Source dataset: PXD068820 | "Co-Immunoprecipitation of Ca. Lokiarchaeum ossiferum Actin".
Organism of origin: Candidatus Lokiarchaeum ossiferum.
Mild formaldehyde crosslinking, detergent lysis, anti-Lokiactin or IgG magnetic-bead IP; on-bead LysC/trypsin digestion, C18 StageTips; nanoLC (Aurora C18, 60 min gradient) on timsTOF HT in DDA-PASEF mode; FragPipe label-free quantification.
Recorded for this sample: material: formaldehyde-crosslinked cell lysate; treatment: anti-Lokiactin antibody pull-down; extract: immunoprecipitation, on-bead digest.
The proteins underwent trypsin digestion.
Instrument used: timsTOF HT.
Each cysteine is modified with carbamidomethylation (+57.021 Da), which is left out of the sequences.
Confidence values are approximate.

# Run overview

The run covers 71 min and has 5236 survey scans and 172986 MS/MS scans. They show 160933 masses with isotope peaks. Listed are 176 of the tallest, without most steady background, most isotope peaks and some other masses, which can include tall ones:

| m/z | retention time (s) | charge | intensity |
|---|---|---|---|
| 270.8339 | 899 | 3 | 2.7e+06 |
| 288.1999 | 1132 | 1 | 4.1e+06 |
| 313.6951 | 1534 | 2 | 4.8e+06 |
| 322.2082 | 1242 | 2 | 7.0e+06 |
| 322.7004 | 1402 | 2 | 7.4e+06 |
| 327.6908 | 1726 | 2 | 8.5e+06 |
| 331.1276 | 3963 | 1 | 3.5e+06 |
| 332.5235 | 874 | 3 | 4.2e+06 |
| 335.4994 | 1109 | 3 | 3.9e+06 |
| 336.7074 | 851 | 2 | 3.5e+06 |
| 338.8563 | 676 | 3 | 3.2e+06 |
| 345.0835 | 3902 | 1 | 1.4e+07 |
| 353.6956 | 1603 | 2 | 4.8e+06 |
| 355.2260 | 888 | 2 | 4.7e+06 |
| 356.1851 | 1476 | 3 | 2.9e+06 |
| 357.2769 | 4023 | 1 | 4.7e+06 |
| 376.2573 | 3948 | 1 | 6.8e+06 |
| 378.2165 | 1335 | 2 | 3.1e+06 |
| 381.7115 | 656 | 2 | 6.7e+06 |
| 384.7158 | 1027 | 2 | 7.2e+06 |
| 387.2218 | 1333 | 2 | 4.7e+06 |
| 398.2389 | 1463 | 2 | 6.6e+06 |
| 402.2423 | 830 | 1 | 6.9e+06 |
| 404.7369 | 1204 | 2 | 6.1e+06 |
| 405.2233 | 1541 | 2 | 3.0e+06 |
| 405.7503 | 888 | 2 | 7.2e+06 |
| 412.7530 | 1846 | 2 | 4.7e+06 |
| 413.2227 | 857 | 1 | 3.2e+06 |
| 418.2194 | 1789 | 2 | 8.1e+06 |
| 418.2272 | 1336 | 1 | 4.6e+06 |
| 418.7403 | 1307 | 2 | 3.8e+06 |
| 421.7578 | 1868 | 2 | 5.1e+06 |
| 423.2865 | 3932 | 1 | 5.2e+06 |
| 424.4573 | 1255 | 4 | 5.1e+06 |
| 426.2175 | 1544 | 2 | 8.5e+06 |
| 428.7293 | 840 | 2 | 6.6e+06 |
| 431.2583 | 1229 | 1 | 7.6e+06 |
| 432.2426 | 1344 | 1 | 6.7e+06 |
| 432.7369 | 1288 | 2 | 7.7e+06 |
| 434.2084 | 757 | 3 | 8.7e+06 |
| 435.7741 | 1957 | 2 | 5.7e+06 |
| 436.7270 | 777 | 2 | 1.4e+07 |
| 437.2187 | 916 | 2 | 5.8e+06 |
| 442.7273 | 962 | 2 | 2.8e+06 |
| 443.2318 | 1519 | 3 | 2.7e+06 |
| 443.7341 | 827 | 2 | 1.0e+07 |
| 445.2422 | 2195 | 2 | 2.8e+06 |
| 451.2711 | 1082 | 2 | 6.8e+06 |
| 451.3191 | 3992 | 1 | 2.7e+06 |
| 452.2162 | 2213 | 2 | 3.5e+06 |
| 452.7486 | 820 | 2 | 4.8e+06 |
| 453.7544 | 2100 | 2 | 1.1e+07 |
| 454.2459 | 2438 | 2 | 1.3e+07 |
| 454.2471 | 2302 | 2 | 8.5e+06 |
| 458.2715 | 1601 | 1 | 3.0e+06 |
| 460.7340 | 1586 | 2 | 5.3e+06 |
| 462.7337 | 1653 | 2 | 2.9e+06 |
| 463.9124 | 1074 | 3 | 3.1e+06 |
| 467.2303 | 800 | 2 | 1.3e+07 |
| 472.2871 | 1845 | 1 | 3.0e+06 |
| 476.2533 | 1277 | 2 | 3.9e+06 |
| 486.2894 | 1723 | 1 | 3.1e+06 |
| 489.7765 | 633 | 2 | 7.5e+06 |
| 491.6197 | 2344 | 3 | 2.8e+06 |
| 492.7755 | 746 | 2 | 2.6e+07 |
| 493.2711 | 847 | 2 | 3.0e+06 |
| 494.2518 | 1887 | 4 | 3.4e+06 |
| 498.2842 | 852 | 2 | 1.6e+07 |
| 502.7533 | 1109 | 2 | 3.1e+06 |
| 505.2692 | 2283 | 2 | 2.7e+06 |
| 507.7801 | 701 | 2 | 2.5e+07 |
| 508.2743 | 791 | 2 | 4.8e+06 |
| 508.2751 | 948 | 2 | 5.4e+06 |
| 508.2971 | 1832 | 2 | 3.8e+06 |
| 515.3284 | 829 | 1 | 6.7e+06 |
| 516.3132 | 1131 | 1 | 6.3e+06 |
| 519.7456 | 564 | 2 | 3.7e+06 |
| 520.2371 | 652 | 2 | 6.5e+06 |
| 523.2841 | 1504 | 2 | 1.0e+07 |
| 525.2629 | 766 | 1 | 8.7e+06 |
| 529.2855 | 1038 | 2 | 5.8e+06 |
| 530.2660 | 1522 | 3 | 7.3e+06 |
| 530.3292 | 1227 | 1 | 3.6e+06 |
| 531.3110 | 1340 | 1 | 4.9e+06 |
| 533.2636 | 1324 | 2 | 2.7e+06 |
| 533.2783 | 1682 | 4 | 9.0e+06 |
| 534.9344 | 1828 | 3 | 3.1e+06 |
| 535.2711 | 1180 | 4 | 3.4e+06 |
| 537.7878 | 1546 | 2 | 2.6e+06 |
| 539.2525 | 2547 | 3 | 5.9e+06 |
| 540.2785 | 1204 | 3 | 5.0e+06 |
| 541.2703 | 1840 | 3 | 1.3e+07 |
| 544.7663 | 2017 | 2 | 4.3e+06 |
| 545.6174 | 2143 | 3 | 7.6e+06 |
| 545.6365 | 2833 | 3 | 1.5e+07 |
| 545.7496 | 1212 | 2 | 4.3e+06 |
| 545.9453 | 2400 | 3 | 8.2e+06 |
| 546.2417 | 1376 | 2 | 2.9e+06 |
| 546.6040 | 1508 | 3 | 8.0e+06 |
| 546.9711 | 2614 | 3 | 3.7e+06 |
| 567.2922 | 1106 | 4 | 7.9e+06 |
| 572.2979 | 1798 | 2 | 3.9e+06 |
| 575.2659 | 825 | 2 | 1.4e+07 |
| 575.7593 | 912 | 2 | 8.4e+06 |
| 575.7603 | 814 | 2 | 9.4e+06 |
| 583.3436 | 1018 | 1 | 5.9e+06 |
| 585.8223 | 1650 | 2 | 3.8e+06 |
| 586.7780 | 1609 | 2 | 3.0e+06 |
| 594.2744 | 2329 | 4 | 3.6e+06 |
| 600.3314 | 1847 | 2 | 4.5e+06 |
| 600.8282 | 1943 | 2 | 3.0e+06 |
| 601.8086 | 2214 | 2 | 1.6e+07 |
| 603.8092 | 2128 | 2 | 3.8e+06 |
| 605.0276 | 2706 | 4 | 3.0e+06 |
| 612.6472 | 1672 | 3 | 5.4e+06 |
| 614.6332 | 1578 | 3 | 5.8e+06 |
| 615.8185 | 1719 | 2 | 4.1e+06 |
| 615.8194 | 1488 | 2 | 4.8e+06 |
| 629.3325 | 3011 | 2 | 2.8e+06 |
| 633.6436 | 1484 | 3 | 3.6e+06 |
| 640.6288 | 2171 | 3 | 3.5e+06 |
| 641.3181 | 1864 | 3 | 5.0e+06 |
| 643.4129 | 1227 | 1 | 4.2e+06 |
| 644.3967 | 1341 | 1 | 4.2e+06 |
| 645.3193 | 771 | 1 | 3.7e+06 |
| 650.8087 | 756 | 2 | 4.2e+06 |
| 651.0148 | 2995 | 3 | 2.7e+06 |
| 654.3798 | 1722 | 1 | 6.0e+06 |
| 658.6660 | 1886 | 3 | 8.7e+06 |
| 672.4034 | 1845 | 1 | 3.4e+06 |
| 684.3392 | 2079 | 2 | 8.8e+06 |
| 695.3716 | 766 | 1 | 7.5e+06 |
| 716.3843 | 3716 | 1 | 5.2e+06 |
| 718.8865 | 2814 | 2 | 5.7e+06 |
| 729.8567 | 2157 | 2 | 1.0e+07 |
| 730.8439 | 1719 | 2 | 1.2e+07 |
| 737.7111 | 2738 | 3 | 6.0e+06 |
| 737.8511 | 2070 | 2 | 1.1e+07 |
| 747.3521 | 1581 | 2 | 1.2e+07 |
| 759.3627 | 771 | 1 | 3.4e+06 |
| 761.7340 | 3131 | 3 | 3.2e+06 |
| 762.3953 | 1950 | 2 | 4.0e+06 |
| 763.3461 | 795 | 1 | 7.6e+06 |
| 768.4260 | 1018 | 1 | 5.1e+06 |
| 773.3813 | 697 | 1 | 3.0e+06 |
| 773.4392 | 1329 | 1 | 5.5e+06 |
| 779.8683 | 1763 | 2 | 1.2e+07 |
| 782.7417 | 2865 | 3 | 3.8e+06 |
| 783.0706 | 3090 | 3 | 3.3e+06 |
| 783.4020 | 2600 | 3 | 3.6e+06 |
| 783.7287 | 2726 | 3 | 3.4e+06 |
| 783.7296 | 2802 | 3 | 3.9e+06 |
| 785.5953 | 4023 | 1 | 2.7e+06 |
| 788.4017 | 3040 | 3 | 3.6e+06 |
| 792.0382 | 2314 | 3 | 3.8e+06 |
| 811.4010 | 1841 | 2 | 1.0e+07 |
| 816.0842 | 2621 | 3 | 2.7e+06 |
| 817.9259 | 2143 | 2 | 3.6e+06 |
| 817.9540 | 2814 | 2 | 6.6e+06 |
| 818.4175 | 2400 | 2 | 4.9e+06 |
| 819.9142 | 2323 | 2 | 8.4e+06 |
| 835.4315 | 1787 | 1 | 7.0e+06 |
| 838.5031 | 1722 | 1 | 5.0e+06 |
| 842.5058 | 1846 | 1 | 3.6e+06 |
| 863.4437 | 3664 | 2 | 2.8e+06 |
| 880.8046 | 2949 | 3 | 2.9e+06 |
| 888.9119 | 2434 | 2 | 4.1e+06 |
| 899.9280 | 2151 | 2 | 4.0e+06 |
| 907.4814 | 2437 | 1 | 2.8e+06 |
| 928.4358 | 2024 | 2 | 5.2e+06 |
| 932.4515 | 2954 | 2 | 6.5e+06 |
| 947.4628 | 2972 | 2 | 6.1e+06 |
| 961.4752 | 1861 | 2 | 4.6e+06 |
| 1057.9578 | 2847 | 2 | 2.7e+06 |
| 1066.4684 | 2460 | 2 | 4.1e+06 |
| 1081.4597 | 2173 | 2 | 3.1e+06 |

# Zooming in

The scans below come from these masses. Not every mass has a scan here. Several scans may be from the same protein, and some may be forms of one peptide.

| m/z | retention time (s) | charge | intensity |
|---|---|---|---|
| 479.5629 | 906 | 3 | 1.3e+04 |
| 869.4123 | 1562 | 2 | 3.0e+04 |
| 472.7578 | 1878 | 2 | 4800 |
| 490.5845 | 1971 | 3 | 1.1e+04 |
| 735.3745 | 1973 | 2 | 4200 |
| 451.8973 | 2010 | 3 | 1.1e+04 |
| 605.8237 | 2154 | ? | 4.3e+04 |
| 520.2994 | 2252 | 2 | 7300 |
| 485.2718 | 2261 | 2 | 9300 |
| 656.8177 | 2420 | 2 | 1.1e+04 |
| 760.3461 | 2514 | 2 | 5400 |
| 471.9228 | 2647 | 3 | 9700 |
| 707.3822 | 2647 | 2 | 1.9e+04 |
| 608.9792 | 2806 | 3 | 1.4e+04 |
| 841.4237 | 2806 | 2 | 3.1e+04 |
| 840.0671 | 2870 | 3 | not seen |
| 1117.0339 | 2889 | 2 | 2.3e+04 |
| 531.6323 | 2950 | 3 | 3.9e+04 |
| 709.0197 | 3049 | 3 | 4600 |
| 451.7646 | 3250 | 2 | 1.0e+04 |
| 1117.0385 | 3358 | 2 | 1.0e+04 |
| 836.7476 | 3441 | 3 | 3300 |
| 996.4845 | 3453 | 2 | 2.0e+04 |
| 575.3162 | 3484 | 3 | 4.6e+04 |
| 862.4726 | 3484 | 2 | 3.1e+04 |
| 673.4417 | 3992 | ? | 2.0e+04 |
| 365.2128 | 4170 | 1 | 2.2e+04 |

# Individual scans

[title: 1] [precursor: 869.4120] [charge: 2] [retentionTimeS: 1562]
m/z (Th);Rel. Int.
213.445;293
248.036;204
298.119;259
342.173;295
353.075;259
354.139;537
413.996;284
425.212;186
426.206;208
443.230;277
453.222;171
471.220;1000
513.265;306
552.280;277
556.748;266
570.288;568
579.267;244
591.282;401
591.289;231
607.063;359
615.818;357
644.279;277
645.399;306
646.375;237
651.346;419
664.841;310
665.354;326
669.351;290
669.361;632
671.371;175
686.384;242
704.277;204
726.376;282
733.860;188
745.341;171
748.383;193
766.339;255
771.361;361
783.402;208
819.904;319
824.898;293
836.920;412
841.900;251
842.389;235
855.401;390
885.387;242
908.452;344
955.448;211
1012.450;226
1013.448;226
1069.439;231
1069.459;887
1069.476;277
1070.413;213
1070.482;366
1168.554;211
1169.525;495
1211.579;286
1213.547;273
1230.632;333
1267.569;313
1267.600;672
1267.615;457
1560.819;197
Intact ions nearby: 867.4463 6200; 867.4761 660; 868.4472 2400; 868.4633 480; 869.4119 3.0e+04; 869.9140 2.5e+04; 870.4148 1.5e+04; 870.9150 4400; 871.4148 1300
Call: EAGGGVVVGGSNYGQGSSR
How sure: fairly confident
Alternative assignments: nothing close
Annotated peaks: b5-H2O (354.139) | b6 (471.220) | b7-H2O (552.280) | b7 (570.288) | y6 (591.282) | b8-H2O (651.346) | b8 (669.361) | b9 (726.376) | b10 (783.402) | y10 (1012.450) | y10 13C (1013.448) | y11 (1069.459) | y12 (1168.554) | y13 (1267.600)

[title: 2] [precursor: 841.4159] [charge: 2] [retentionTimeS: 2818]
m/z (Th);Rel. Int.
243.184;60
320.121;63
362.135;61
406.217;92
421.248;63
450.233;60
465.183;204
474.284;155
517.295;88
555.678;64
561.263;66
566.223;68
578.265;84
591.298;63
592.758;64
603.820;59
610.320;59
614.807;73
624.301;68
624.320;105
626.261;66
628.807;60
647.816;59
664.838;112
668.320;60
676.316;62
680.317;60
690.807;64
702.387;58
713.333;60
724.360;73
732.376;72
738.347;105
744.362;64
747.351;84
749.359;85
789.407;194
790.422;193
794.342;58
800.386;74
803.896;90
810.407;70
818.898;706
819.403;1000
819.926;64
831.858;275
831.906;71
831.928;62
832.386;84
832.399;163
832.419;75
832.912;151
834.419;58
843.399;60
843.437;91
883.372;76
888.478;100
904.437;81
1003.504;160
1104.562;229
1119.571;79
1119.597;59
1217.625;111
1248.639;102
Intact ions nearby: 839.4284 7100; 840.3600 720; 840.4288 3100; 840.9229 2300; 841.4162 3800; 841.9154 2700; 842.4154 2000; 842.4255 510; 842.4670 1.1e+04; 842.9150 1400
Call: MGFELTDVSQEGLQK
How sure: fairly confident
Alternative assignments: nothing close
Annotated peaks: b4 (465.183) | b5 (578.265) | y12-H2O^2 (664.838) | y6 (702.387) | y7 (789.407) | b7 (794.342) | prec-H2O^2 (832.399) | prec-NH3^2 (832.912) | y8 (888.478) | y9 (1003.504) | y10 (1104.562) | y11 (1217.625)

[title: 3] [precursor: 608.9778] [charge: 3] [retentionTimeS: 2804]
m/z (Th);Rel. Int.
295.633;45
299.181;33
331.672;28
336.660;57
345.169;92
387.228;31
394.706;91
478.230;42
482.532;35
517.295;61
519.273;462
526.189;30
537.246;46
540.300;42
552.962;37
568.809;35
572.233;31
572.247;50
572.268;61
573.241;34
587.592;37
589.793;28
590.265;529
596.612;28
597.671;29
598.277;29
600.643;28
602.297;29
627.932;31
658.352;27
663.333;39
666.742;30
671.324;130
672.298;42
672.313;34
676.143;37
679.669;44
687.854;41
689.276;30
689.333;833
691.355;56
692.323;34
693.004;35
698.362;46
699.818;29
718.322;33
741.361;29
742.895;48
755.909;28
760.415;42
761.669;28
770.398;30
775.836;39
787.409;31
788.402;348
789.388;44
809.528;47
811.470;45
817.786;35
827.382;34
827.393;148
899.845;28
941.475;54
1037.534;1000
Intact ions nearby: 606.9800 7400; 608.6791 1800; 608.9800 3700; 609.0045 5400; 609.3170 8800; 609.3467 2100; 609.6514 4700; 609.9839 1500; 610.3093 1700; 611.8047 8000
Call: PHSPGNVVPLSELYGMK
How sure: fairly confident
Alternative assignments: nothing close
Annotated peaks: b6^2 (295.633) | b7-NH3^2 (336.660) | b7^2 (345.169) | b8^2 (394.706) | y9^2 (519.273) | internal-PLSEL (540.300) | y10^2 (568.809) | b6-NH3 (573.241) | b6 (590.265) | b7-H2O (671.324) | b7-NH3 (672.313) | b7 (689.333) | b8-H2O (770.398) | y15-NH3^2 (787.409) | b8 (788.402) | y7 (827.393) | y9 (1037.534)

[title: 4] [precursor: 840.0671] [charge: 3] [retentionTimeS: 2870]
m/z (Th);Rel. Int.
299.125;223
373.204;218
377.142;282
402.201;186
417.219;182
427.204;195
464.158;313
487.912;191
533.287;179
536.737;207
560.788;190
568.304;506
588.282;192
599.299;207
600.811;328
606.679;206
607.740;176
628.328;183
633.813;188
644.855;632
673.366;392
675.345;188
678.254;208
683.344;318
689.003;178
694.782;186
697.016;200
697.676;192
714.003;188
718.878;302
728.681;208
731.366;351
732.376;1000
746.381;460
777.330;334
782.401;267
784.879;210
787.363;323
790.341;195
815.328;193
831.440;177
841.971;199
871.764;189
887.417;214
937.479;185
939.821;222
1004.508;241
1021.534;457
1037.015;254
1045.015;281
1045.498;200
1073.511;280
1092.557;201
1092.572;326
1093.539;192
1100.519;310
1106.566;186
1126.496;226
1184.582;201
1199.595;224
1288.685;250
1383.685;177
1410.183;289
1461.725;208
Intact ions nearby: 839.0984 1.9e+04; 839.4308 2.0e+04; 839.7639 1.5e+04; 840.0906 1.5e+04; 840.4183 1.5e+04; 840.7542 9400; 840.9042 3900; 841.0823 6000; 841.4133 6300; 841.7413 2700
Call: IVCPDCEGELGPVATQNLMVTSK
How sure: tentative
Alternative assignments: nothing close
Annotated peaks: y12^2 (644.855) | y13^2 (673.366) | y9-NH3 (1004.508) | y9 (1021.534) | y20^2 (1073.511) | y10 (1092.572) | y12 (1288.685)

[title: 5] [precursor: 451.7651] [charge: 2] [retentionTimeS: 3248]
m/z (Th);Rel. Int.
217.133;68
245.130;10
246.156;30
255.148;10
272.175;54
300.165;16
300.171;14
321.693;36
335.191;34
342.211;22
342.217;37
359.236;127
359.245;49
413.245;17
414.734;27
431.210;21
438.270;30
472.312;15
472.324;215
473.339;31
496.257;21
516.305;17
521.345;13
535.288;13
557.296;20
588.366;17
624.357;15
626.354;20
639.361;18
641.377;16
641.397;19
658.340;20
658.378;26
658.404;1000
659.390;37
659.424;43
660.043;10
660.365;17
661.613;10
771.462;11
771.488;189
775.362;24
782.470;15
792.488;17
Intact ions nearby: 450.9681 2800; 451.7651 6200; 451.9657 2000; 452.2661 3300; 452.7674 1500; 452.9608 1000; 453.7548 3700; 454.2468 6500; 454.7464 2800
Call: MLWILAR
How sure: confident
Alternative assignments: nothing close
Annotated peaks: b2 (245.130) | y2 (246.156) | internal-LW-CO (272.175) | internal-LW (300.171) | y3-NH3 (342.211) | y3 (359.236) | b3 (431.210) | y4 (472.324) | y5-NH3 (641.377) | y5 (658.404) | y6 (771.488)

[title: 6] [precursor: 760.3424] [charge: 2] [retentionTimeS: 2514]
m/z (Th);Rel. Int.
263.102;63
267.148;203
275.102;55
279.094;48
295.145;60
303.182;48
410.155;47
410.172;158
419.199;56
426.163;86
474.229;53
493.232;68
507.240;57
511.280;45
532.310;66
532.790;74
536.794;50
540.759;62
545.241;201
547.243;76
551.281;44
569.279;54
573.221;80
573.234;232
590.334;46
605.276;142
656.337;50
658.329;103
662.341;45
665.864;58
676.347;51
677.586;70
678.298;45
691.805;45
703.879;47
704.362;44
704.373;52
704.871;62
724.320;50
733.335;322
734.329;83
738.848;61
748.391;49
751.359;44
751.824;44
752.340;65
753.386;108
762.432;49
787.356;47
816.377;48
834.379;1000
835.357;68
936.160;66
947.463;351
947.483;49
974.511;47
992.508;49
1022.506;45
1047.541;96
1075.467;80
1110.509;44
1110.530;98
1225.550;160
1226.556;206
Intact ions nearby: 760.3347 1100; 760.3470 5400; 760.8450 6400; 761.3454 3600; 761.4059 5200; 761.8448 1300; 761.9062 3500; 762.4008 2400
Call: FFDYITQCSNPK
How sure: confident
Alternative assignments: nothing close
Annotated peaks: internal-FD (263.102) | a2 (267.148) | b2 (295.145) | b3 (410.172) | y8^2 (474.229) | internal-DYIT (493.232) | a4 (545.241) | y9-NH3^2 (547.243) | b4 (573.234) | y5 (605.276) | y11-NH3^2 (678.298) | y6 (733.335) | prec-NH3^2 (751.824) | b6 (787.356) | y7-H2O (816.377) | y7 (834.379) | y8 (947.463) | b8 (1075.467) | y9 (1110.530) | y10 (1225.550) | y10 13C (1226.556)

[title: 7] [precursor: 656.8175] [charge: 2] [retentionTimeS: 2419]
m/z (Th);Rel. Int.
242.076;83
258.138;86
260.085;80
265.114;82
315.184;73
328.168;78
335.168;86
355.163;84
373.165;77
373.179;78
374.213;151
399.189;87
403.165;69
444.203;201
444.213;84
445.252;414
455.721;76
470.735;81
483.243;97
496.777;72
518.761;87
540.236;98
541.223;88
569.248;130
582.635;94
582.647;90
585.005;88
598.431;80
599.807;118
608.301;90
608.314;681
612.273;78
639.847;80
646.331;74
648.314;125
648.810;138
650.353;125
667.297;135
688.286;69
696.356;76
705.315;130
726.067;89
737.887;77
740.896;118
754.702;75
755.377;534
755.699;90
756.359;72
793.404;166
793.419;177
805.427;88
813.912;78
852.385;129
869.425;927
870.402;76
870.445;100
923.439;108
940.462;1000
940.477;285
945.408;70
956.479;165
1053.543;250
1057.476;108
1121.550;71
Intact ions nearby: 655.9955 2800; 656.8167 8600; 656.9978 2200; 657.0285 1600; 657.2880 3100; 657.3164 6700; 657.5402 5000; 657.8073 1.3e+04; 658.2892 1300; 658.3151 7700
Call: DGSLANFYAAGAR
How sure: confident
Alternative assignments: nothing close
Annotated peaks: b3-H2O (242.076) | b3 (260.085) | b4-H2O (355.163) | b4 (373.179) | y4 (374.213) | b5 (444.213) | y5 (445.252) | y9^2 (470.735) | y10-NH3^2 (518.761) | b6-H2O (540.236) | b6-NH3 (541.223) | y6 (608.314) | prec-NH3^2 (648.314) | b7-NH3 (688.286) | b7 (705.315) | y7 (755.377) | y8-NH3 (852.385) | y8 (869.425) | y9-NH3 (923.439) | y9 (940.462) | y10 (1053.543)

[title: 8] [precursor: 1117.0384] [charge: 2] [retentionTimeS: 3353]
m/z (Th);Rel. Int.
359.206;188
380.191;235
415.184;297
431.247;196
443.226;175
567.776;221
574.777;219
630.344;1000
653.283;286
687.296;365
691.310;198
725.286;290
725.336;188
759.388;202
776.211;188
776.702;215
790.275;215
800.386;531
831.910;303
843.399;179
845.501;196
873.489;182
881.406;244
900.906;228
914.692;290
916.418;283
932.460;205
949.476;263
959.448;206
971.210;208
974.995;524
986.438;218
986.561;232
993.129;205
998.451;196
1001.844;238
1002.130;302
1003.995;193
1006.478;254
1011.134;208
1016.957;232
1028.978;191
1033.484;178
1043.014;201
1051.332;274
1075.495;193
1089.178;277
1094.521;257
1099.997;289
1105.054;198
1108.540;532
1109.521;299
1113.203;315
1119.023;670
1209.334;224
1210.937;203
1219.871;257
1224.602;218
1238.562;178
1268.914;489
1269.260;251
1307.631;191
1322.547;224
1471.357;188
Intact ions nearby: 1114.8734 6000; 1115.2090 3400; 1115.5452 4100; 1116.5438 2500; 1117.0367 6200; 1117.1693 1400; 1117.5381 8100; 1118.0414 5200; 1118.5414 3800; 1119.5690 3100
Call: MPESLEIDDSMILEPASVEK
How sure: tentative
Alternative assignments: nothing close
Annotated peaks: y6 (630.344) | b6 (687.296) | y7 (759.388) | b7 (800.386) | y19-NH3^2 (1043.014) | prec-NH3^2 (1108.540)

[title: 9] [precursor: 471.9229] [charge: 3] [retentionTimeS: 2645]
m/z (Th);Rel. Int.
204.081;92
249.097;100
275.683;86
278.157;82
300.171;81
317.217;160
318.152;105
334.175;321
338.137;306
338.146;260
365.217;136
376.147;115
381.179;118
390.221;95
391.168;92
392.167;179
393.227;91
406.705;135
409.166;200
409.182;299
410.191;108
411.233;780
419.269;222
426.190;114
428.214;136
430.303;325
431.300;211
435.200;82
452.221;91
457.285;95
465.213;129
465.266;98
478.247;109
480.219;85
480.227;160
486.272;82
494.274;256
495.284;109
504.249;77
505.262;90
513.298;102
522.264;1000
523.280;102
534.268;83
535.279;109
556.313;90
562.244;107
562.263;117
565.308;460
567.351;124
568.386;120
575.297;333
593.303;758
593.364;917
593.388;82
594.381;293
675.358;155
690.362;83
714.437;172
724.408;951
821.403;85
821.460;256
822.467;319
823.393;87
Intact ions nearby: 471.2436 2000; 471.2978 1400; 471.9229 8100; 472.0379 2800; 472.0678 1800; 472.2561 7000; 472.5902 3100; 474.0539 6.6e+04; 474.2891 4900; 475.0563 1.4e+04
Call: EHAALAPMYLGIK
How sure: confident
Alternative assignments: nothing close
Annotated peaks: b2-H2O (249.097) | y3 (317.217) | internal-YLG (334.175) | b3 (338.146) | b4-H2O (391.168) | internal-PMY (392.167) | internal-HAAL (393.227) | b4 (409.182) | y7^2 (411.233) | y4 (430.303) | internal-MYLG (465.213) | a5 (494.274) | b5-H2O (504.249) | b5 (522.264) | a6 (565.308) | b6-H2O (575.297) | b6 (593.303) | y5 (593.364) | internal-PMYLGI (675.358) | b7 (690.362) | y6 (724.408) | b8 (821.403) | y7 (821.460)

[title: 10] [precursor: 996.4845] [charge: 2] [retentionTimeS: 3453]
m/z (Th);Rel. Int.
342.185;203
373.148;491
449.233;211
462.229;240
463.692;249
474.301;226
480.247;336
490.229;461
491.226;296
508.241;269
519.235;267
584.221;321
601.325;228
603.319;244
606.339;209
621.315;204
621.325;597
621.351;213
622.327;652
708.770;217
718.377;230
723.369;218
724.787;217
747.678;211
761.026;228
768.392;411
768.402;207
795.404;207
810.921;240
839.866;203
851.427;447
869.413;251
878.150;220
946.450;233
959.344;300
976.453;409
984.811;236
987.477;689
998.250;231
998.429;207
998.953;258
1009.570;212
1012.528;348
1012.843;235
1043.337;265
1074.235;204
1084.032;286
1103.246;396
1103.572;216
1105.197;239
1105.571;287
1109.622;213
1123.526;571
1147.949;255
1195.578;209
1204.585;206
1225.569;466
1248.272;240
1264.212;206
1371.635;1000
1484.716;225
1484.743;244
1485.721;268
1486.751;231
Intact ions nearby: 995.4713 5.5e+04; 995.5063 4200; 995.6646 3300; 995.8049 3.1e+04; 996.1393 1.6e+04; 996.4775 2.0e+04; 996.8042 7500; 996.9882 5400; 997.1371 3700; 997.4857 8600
Call: YGSTVIFTFEEDESVIR
How sure: fairly confident
Alternative assignments: nothing close
Annotated peaks: y4 (474.301) | a5 (480.247) | b5-H2O (490.229) | b5 (508.241) | b6-H2O (603.319) | b6 (621.325) | y6 (718.377) | b7 (768.392) | b8-H2O (851.427) | y8 (976.453) | prec-H2O^2 (987.477) | y9 (1123.526) | y11 (1371.635) | y12 (1484.716) | y12 13C (1485.721)

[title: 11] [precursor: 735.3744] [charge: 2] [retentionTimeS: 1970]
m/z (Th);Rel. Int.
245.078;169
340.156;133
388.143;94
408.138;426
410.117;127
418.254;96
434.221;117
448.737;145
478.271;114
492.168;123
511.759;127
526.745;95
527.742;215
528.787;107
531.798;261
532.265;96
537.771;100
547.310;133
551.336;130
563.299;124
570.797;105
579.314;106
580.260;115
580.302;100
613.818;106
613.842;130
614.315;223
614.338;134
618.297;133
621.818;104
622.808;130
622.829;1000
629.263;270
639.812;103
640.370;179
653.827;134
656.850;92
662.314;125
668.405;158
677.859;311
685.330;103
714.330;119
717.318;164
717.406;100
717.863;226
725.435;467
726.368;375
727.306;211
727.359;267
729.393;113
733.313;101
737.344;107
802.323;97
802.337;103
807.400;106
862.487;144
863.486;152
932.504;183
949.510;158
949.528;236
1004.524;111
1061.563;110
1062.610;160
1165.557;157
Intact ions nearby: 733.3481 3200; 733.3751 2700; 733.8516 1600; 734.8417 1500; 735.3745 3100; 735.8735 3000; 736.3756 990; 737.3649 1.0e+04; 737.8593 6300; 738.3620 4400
Call: DEYLSHGIHIGTK
How sure: confident
Alternative assignments: nothing close
Annotated peaks: b2 (245.078) | b3 (408.138) | b9^2 (526.745) | y10^2 (531.798) | b12^2 (662.314) | y6 (668.405) | y12^2 (677.859) | y7 (725.435) | prec-H2O^2 (726.368) | b6-H2O (727.306) | b7 (802.337) | y8 (862.487) | y8 13C (863.486) | y9-NH3 (932.504) | y9 (949.528) | y10 (1062.610) | b10 (1165.557)

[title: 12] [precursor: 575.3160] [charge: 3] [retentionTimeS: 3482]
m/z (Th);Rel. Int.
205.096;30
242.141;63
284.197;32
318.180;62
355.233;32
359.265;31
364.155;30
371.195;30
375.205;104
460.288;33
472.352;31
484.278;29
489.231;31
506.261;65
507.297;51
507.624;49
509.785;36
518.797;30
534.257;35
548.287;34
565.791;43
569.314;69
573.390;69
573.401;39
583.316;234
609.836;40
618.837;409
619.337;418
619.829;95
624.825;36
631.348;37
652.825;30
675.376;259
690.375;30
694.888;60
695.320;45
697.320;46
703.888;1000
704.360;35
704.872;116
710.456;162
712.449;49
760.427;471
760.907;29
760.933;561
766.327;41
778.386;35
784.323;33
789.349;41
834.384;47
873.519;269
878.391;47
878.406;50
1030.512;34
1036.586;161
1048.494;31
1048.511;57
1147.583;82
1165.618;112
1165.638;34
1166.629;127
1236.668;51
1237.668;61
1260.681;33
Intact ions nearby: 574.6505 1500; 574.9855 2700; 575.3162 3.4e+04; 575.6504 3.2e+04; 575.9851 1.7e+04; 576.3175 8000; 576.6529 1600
Call: GFLGLAEYYHTIVLK
How sure: confident
Alternative assignments: nothing close
Annotated peaks: b2 (205.096) | internal-LGL (284.197) | b3 (318.180) | internal-LGLA (355.233) | y3 (359.265) | internal-GLAE (371.195) | b4 (375.205) | y4 (472.352) | y8-H2O^2 (509.785) | y8^2 (518.797) | prec-H2O^3 (569.314) | y5 (573.401) | y9^2 (583.316) | y10-H2O^2 (609.836) | y10^2 (618.837) | y10^2 13C (619.337) | y11^2 (675.376) | y12-H2O^2 (694.888) | y12^2 (703.888) | y6 (710.456) | y13^2 (760.427) | y13^2 13C (760.933) | y7 (873.519) | y8 (1036.586) | y9 (1165.618) | y9 13C (1166.629) | y10 (1236.668) | y10 13C (1237.668)

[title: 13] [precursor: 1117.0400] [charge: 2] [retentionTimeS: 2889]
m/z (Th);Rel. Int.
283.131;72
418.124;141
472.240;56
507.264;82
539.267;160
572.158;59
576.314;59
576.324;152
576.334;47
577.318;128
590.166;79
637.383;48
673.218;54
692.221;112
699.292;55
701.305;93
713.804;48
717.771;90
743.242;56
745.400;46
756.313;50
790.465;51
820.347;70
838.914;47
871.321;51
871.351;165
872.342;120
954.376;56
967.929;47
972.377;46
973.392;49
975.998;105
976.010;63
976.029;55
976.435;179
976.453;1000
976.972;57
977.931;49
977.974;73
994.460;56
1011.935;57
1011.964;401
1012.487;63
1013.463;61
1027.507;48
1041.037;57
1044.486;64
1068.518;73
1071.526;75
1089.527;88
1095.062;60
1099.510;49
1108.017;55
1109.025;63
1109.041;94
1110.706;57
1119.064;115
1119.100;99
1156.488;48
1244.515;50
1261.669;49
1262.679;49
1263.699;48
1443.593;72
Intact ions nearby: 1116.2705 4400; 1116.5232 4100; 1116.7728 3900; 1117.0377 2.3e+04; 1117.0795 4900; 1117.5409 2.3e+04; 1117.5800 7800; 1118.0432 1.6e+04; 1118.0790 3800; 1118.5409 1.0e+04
Call: PLAPCCGDTPSSTVTLGCLVK
How sure: confident
Alternative assignments: nothing close
Annotated peaks: internal-PCC (418.124) | internal-PSSTV (472.240) | b5 (539.267) | y5 (576.314) | internal-PCCGD (590.166) | b6 (699.292) | b7 (756.313) | y7 (790.465) | y16-H2O^2 (838.914) | b8 (871.351) | b9-H2O (954.376) | y18-NH3^2 (967.929) | b9 (972.377) | y18^2 (976.453) | y19^2 (1011.964) | y20^2 (1068.518) | prec-H2O^2 (1108.017) | b11 (1156.488) | y12 (1261.669) | y12 13C (1262.679)

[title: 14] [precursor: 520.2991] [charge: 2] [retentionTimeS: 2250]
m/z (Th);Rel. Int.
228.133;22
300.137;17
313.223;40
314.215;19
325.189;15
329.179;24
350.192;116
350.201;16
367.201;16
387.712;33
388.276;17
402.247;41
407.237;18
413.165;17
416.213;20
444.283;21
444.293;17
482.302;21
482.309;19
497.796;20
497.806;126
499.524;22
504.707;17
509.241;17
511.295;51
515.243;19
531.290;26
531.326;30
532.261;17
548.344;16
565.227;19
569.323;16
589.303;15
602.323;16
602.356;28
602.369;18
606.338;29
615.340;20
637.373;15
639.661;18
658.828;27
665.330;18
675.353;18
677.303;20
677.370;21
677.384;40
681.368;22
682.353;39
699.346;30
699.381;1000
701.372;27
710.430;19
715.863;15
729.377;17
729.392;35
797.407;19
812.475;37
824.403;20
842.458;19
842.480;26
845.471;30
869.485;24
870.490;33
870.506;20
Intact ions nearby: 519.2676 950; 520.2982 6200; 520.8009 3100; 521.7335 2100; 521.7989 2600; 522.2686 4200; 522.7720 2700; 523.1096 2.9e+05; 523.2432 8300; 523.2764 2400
Call: GLGIPAENIR
How sure: confident
Alternative assignments: nothing close
Annotated peaks: b3 (228.133) | y6^2 (350.192) | y3 (402.247) | prec-H2O^2 (511.295) | y4 (531.290) | y5 (602.323) | y6-H2O (681.368) | y6-NH3 (682.353) | y6 (699.381) | y7 (812.475) | y8 (869.485)

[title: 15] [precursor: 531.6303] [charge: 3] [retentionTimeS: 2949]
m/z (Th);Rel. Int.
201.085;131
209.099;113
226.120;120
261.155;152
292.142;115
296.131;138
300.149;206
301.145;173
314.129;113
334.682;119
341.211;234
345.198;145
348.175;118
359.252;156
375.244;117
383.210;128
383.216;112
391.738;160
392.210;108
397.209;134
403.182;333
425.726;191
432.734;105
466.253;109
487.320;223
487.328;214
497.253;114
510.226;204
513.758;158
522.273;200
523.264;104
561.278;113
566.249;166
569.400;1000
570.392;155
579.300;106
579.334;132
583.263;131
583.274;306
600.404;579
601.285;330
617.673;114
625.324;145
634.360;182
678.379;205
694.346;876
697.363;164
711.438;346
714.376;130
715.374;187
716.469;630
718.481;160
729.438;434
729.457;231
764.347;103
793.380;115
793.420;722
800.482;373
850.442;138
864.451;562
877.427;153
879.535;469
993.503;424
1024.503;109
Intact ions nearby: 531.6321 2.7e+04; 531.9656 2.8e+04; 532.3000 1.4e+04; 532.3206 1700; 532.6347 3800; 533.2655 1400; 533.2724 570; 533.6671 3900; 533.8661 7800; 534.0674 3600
Call: AISHAVDVAEILINK
How sure: fairly confident
Alternative assignments: nothing close
Annotated peaks: y2 (261.155) | y7-H2O^2 (391.738) | b8^2 (397.209) | b9^2 (432.734) | y4 (487.328) | b10^2 (497.253) | b6 (579.334) | y5 (600.404) | b7 (694.346) | y6-H2O (711.438) | b14-NH3^2 (715.374) | y6 (729.457) | b8 (793.420) | y7 (800.482) | b9 (864.451) | b10 (993.503)

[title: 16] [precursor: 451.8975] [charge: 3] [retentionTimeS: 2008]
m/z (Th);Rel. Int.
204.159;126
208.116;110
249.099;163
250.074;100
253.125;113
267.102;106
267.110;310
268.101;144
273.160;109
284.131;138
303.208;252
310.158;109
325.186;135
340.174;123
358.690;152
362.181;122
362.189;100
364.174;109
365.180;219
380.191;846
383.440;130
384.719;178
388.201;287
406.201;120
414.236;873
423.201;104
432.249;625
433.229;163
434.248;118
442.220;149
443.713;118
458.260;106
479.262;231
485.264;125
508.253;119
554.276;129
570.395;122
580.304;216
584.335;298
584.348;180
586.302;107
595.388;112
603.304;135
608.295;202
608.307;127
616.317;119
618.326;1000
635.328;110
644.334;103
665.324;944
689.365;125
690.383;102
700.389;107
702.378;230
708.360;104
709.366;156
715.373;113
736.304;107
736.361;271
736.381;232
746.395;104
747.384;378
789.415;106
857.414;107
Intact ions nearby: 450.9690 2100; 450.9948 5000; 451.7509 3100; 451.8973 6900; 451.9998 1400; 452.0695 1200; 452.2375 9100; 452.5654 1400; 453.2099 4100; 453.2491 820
Call: EHIVEGAWEVGK
How sure: confident
Alternative assignments: nothing close
Annotated peaks: y4-NH3^2 (208.116) | b2-H2O (249.099) | b2 (267.110) | y3 (303.208) | b3-H2O (362.181) | y7-NH3^2 (365.180) | b3 (380.191) | y4-H2O (414.236) | y4 (432.249) | b4 (479.262) | b5 (608.307) | y5 (618.326) | b6 (665.324) | y6 (689.365) | b7 (736.361) | y7 (746.395) | y8-H2O (857.414)

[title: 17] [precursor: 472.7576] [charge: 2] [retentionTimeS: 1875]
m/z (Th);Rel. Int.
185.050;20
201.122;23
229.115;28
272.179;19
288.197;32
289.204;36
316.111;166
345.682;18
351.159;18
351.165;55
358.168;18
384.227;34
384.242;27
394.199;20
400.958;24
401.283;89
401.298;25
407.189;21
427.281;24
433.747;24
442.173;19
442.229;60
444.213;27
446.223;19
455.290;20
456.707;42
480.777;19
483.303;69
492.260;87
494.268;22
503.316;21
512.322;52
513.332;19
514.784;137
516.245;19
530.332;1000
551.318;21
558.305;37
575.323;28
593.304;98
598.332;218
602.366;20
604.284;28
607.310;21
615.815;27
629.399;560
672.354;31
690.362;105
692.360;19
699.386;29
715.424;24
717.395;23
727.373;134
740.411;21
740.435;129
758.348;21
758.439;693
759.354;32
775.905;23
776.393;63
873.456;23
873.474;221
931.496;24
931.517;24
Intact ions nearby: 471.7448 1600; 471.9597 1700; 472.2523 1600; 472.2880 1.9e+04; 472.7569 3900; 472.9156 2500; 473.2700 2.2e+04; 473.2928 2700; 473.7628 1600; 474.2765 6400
Call: ADEVEIIR
How sure: confident
Alternative assignments: nothing close
Annotated peaks: b3 (316.111) | y3 (401.283) | internal-VEII (455.290) | y4-H2O (512.322) | y4 (530.332) | y5 (629.399) | y6-H2O (740.435) | y6 (758.439) | y7 (873.474)

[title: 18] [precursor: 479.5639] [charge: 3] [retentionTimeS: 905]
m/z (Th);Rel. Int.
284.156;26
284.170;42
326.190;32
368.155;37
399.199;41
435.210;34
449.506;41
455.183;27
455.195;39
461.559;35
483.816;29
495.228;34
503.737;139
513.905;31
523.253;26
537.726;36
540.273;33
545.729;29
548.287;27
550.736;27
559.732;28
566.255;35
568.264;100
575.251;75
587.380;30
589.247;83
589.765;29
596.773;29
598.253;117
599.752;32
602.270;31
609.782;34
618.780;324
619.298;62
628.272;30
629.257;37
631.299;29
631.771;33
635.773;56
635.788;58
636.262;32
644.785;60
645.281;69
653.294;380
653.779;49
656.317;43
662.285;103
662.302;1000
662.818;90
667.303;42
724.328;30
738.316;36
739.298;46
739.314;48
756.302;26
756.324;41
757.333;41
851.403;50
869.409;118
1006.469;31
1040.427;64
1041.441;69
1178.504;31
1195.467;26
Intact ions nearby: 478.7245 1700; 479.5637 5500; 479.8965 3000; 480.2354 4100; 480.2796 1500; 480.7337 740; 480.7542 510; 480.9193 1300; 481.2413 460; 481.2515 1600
Call: ISTEHLQNDDHK
How sure: confident
Alternative assignments: nothing close
Annotated peaks: b3-H2O (284.156) | y2 (284.170) | internal-TEH (368.155) | y3 (399.199) | y7^2 (435.210) | y8-NH3^2 (495.228) | y8^2 (503.737) | a5 (540.273) | b5 (568.264) | y10-H2O^2 (609.782) | y10^2 (618.780) | y5 (628.272) | y11-H2O^2 (653.294) | y11-NH3^2 (653.779) | y11^2 (662.302) | y6-H2O (738.316) | y6-NH3 (739.298) | y6 (756.324) | y7-H2O (851.403) | y7 (869.409) | y8 (1006.469)

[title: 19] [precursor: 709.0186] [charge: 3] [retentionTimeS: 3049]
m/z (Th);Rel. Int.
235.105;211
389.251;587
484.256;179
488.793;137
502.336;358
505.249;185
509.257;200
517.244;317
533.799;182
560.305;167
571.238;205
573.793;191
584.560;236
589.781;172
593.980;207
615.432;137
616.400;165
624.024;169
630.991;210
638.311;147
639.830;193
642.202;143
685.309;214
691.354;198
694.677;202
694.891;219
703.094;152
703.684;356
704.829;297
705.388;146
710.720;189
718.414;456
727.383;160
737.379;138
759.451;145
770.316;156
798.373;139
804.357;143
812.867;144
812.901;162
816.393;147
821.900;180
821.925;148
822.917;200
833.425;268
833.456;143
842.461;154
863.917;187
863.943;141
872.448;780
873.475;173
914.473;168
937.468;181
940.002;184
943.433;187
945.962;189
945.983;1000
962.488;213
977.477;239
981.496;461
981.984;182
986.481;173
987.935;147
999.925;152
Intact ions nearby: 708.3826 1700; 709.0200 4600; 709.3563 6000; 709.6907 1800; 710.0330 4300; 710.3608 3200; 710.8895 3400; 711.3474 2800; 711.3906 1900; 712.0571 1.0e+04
Call: YAFTIDHTTLEDDTLTIR
How sure: confident
Alternative assignments: nothing close
Annotated peaks: b2 (235.105) | y3 (389.251) | y4 (502.336) | y16^3 (630.991) | y6 (718.414) | y14-H2O^2 (812.901) | y14^2 (821.925) | y7 (833.425) | y15-NH3^2 (863.917) | y15^2 (872.448) | y16-NH3^2 (937.468) | y16^2 (945.983) | y8 (962.488) | y17^2 (981.496)

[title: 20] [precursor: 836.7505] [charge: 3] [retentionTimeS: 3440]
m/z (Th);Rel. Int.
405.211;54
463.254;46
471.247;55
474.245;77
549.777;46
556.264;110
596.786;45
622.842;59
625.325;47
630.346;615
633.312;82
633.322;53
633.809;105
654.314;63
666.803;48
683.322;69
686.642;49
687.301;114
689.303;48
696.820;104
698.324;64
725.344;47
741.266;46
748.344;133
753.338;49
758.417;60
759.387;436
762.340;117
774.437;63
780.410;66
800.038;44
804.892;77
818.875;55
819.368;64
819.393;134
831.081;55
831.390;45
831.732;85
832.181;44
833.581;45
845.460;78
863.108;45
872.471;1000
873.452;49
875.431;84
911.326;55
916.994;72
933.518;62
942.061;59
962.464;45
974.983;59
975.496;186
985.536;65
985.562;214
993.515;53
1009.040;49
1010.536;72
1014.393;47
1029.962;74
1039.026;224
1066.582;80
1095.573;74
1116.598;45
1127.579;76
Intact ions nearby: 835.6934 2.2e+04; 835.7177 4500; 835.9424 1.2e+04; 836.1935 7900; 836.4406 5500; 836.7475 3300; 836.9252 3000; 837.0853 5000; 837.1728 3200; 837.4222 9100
Call: FKMPESLEIDDSMILEPASVEK
How sure: fairly confident
Alternative assignments: nothing close
Annotated peaks: internal-LEID (471.247) | internal-PESLE (556.264) | y6 (630.346) | b5 (633.312) | b12^2 (696.820) | b13-H2O^2 (753.338) | y7 (759.387) | b13^2 (762.340) | b14^2 (818.875) | prec-NH3^3 (831.081) | y8 (872.471) | b15^2 (875.431) | b8 (962.464) | y9 (985.562) | y10 (1116.598)

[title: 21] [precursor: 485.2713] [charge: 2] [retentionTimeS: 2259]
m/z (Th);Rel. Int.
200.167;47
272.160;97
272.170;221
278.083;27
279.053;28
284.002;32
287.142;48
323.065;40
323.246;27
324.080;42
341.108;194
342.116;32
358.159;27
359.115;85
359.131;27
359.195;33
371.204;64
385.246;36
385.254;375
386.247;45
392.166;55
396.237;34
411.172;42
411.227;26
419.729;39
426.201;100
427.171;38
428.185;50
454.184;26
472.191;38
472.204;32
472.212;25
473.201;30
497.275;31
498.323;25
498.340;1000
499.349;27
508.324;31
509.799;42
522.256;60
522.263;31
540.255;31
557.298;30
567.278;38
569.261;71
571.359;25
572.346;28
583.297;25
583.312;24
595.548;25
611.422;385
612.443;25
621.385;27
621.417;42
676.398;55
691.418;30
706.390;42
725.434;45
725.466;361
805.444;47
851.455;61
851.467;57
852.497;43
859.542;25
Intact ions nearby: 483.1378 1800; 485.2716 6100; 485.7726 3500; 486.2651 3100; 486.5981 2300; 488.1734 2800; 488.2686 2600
Call: EDNLLIPR
How sure: confident
Alternative assignments: nothing close
Annotated peaks: y2 (272.170) | b3-H2O (341.108) | b3 (359.115) | y3 (385.254) | b4 (472.204) | y4 (498.340) | b5-H2O (567.278) | y5 (611.422) | y6 (725.466)

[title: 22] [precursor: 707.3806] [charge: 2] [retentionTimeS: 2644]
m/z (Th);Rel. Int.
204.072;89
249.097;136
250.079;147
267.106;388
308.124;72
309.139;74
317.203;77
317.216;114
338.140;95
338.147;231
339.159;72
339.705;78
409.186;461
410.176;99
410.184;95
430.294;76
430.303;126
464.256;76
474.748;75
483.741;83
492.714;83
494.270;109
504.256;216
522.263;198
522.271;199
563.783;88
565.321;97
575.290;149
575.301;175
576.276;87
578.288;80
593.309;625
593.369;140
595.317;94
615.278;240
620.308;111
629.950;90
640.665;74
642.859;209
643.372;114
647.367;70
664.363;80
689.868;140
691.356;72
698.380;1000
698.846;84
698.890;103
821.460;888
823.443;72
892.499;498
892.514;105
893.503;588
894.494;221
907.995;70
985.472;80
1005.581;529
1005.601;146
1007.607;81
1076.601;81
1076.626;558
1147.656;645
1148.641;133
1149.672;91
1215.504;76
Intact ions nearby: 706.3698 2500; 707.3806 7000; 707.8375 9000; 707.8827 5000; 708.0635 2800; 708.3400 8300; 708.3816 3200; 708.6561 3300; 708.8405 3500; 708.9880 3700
Same neutral mass as scan 9, in a different charge state and at about the same time. The peaks in common include that scan's b3, b4, b5, b6, y3, y4, y5 and y7.
Call: EHAALAPMYLGIK
How sure: confident
Alternative assignments: nothing close
Annotated peaks: b2-H2O (249.097) | b2 (267.106) | y3 (317.216) | b3 (338.147) | b4 (409.186) | y4 (430.303) | a5 (494.270) | b5-H2O (504.256) | b5 (522.271) | b6-H2O (575.290) | b6 (593.309) | y5 (593.369) | y12^2 (642.859) | prec-H2O^2 (698.380) | y7 (821.460) | y8 (892.499) | y9 (1005.581) | y10 (1076.626) | y11 (1147.656)

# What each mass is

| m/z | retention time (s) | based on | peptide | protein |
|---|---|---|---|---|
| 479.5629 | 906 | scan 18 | ISTEHLQNDDHK | albA |
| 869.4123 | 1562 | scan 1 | EAGGGVVVGGSNYGQGSSR | 3-isopropylmalate dehydratase large subunit (A0ABY6HMI2) |
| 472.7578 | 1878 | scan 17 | ADEVEIIR | 3-isopropylmalate dehydratase large subunit (A0ABY6HMI2) |
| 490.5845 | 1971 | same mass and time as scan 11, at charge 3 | DEYLSHGIHIGTK | rps2 |
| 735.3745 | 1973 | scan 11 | DEYLSHGIHIGTK | rps2 |
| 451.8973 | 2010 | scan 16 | EHIVEGAWEVGK | 3-isopropylmalate dehydratase large subunit (A0ABY6HMI2) |
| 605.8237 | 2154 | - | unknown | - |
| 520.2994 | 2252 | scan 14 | GLGIPAENIR | glycine--tRNA ligase (A0ABY6HX85) |
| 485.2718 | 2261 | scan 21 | EDNLLIPR | rps2 |
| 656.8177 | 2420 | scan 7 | DGSLANFYAAGAR | 3-isopropylmalate dehydratase large subunit (A0ABY6HMI2) |
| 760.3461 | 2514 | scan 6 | FFDYITQCSNPK | glycine--tRNA ligase (A0ABY6HX85) |
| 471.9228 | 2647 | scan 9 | EHAALAPMYLGIK | 3-isopropylmalate dehydratase large subunit (A0ABY6HMI2) |
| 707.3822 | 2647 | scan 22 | EHAALAPMYLGIK | 3-isopropylmalate dehydratase large subunit (A0ABY6HMI2) |
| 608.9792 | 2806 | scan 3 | PHSPGNVVPLSELYGMK | 3-isopropylmalate dehydratase large subunit (A0ABY6HMI2) |
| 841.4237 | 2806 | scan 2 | MGFELTDVSQEGLQK | glycine--tRNA ligase (A0ABY6HX85) |
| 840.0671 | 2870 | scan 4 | IVCPDCEGELGPVATQNLMVTSK (uncertain) | glycine--tRNA ligase (A0ABY6HX85), if the peptide is right |
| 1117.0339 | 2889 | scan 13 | PLAPCCGDTPSSTVTLGCLVK | - |
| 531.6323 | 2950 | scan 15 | AISHAVDVAEILINK | albA |
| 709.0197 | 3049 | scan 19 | YAFTIDHTTLEDDTLTIR | glycine--tRNA ligase (A0ABY6HX85) |
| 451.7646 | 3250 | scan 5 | MLWILAR | rps2 |
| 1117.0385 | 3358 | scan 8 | MPESLEIDDSMILEPASVEK (uncertain) | 3-isopropylmalate dehydratase large subunit (A0ABY6HMI2), if the peptide is right |
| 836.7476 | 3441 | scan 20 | FKMPESLEIDDSMILEPASVEK | 3-isopropylmalate dehydratase large subunit (A0ABY6HMI2) |
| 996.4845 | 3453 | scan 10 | YGSTVIFTFEEDESVIR | Uncharacterized protein (A0ABY6HL61) |
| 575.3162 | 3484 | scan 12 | GFLGLAEYYHTIVLK | Uncharacterized protein (A0ABY6HL61) |
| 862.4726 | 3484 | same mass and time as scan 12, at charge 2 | GFLGLAEYYHTIVLK | Uncharacterized protein (A0ABY6HL61) |
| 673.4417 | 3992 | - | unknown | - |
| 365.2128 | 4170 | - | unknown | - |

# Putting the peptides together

- Scans 1, 3, 7, 9, 16, 17, 20 and 22: 7 peptides of 3-isopropylmalate dehydratase large subunit (NEF87_000074, A0ABY6HMI2). These scans cover residues 43-54, 303-319, 370-382, 452-481 and 554-585 of its 675 residues. Scan 8 may belong here too.
- Scans 2, 6, 14 and 19: 4 peptides of glycine--tRNA ligase (NEF87_004429, A0ABY6HX85). These scans cover residues 88-99, 113-127, 291-300 and 460-477 of its 516 residues. Scan 4 may belong here too.
- Scans 5, 11 and 21: 3 peptides of Small ribosomal subunit protein uS2 (rps2, A0ABY6I038). These scans cover residues 34-54 and 199-205 of its 252 residues.
- Scans 10 and 12: 2 peptides of Uncharacterized protein (NEF87_000420, A0ABY6HL61). These scans cover residues 38-69 of its 88 residues.
- Scans 15 and 18: 2 peptides of DNA/RNA-binding protein Alba (albA, A0ABY6HSQ8). These scans cover residues 59-73 and 85-96 of its 118 residues.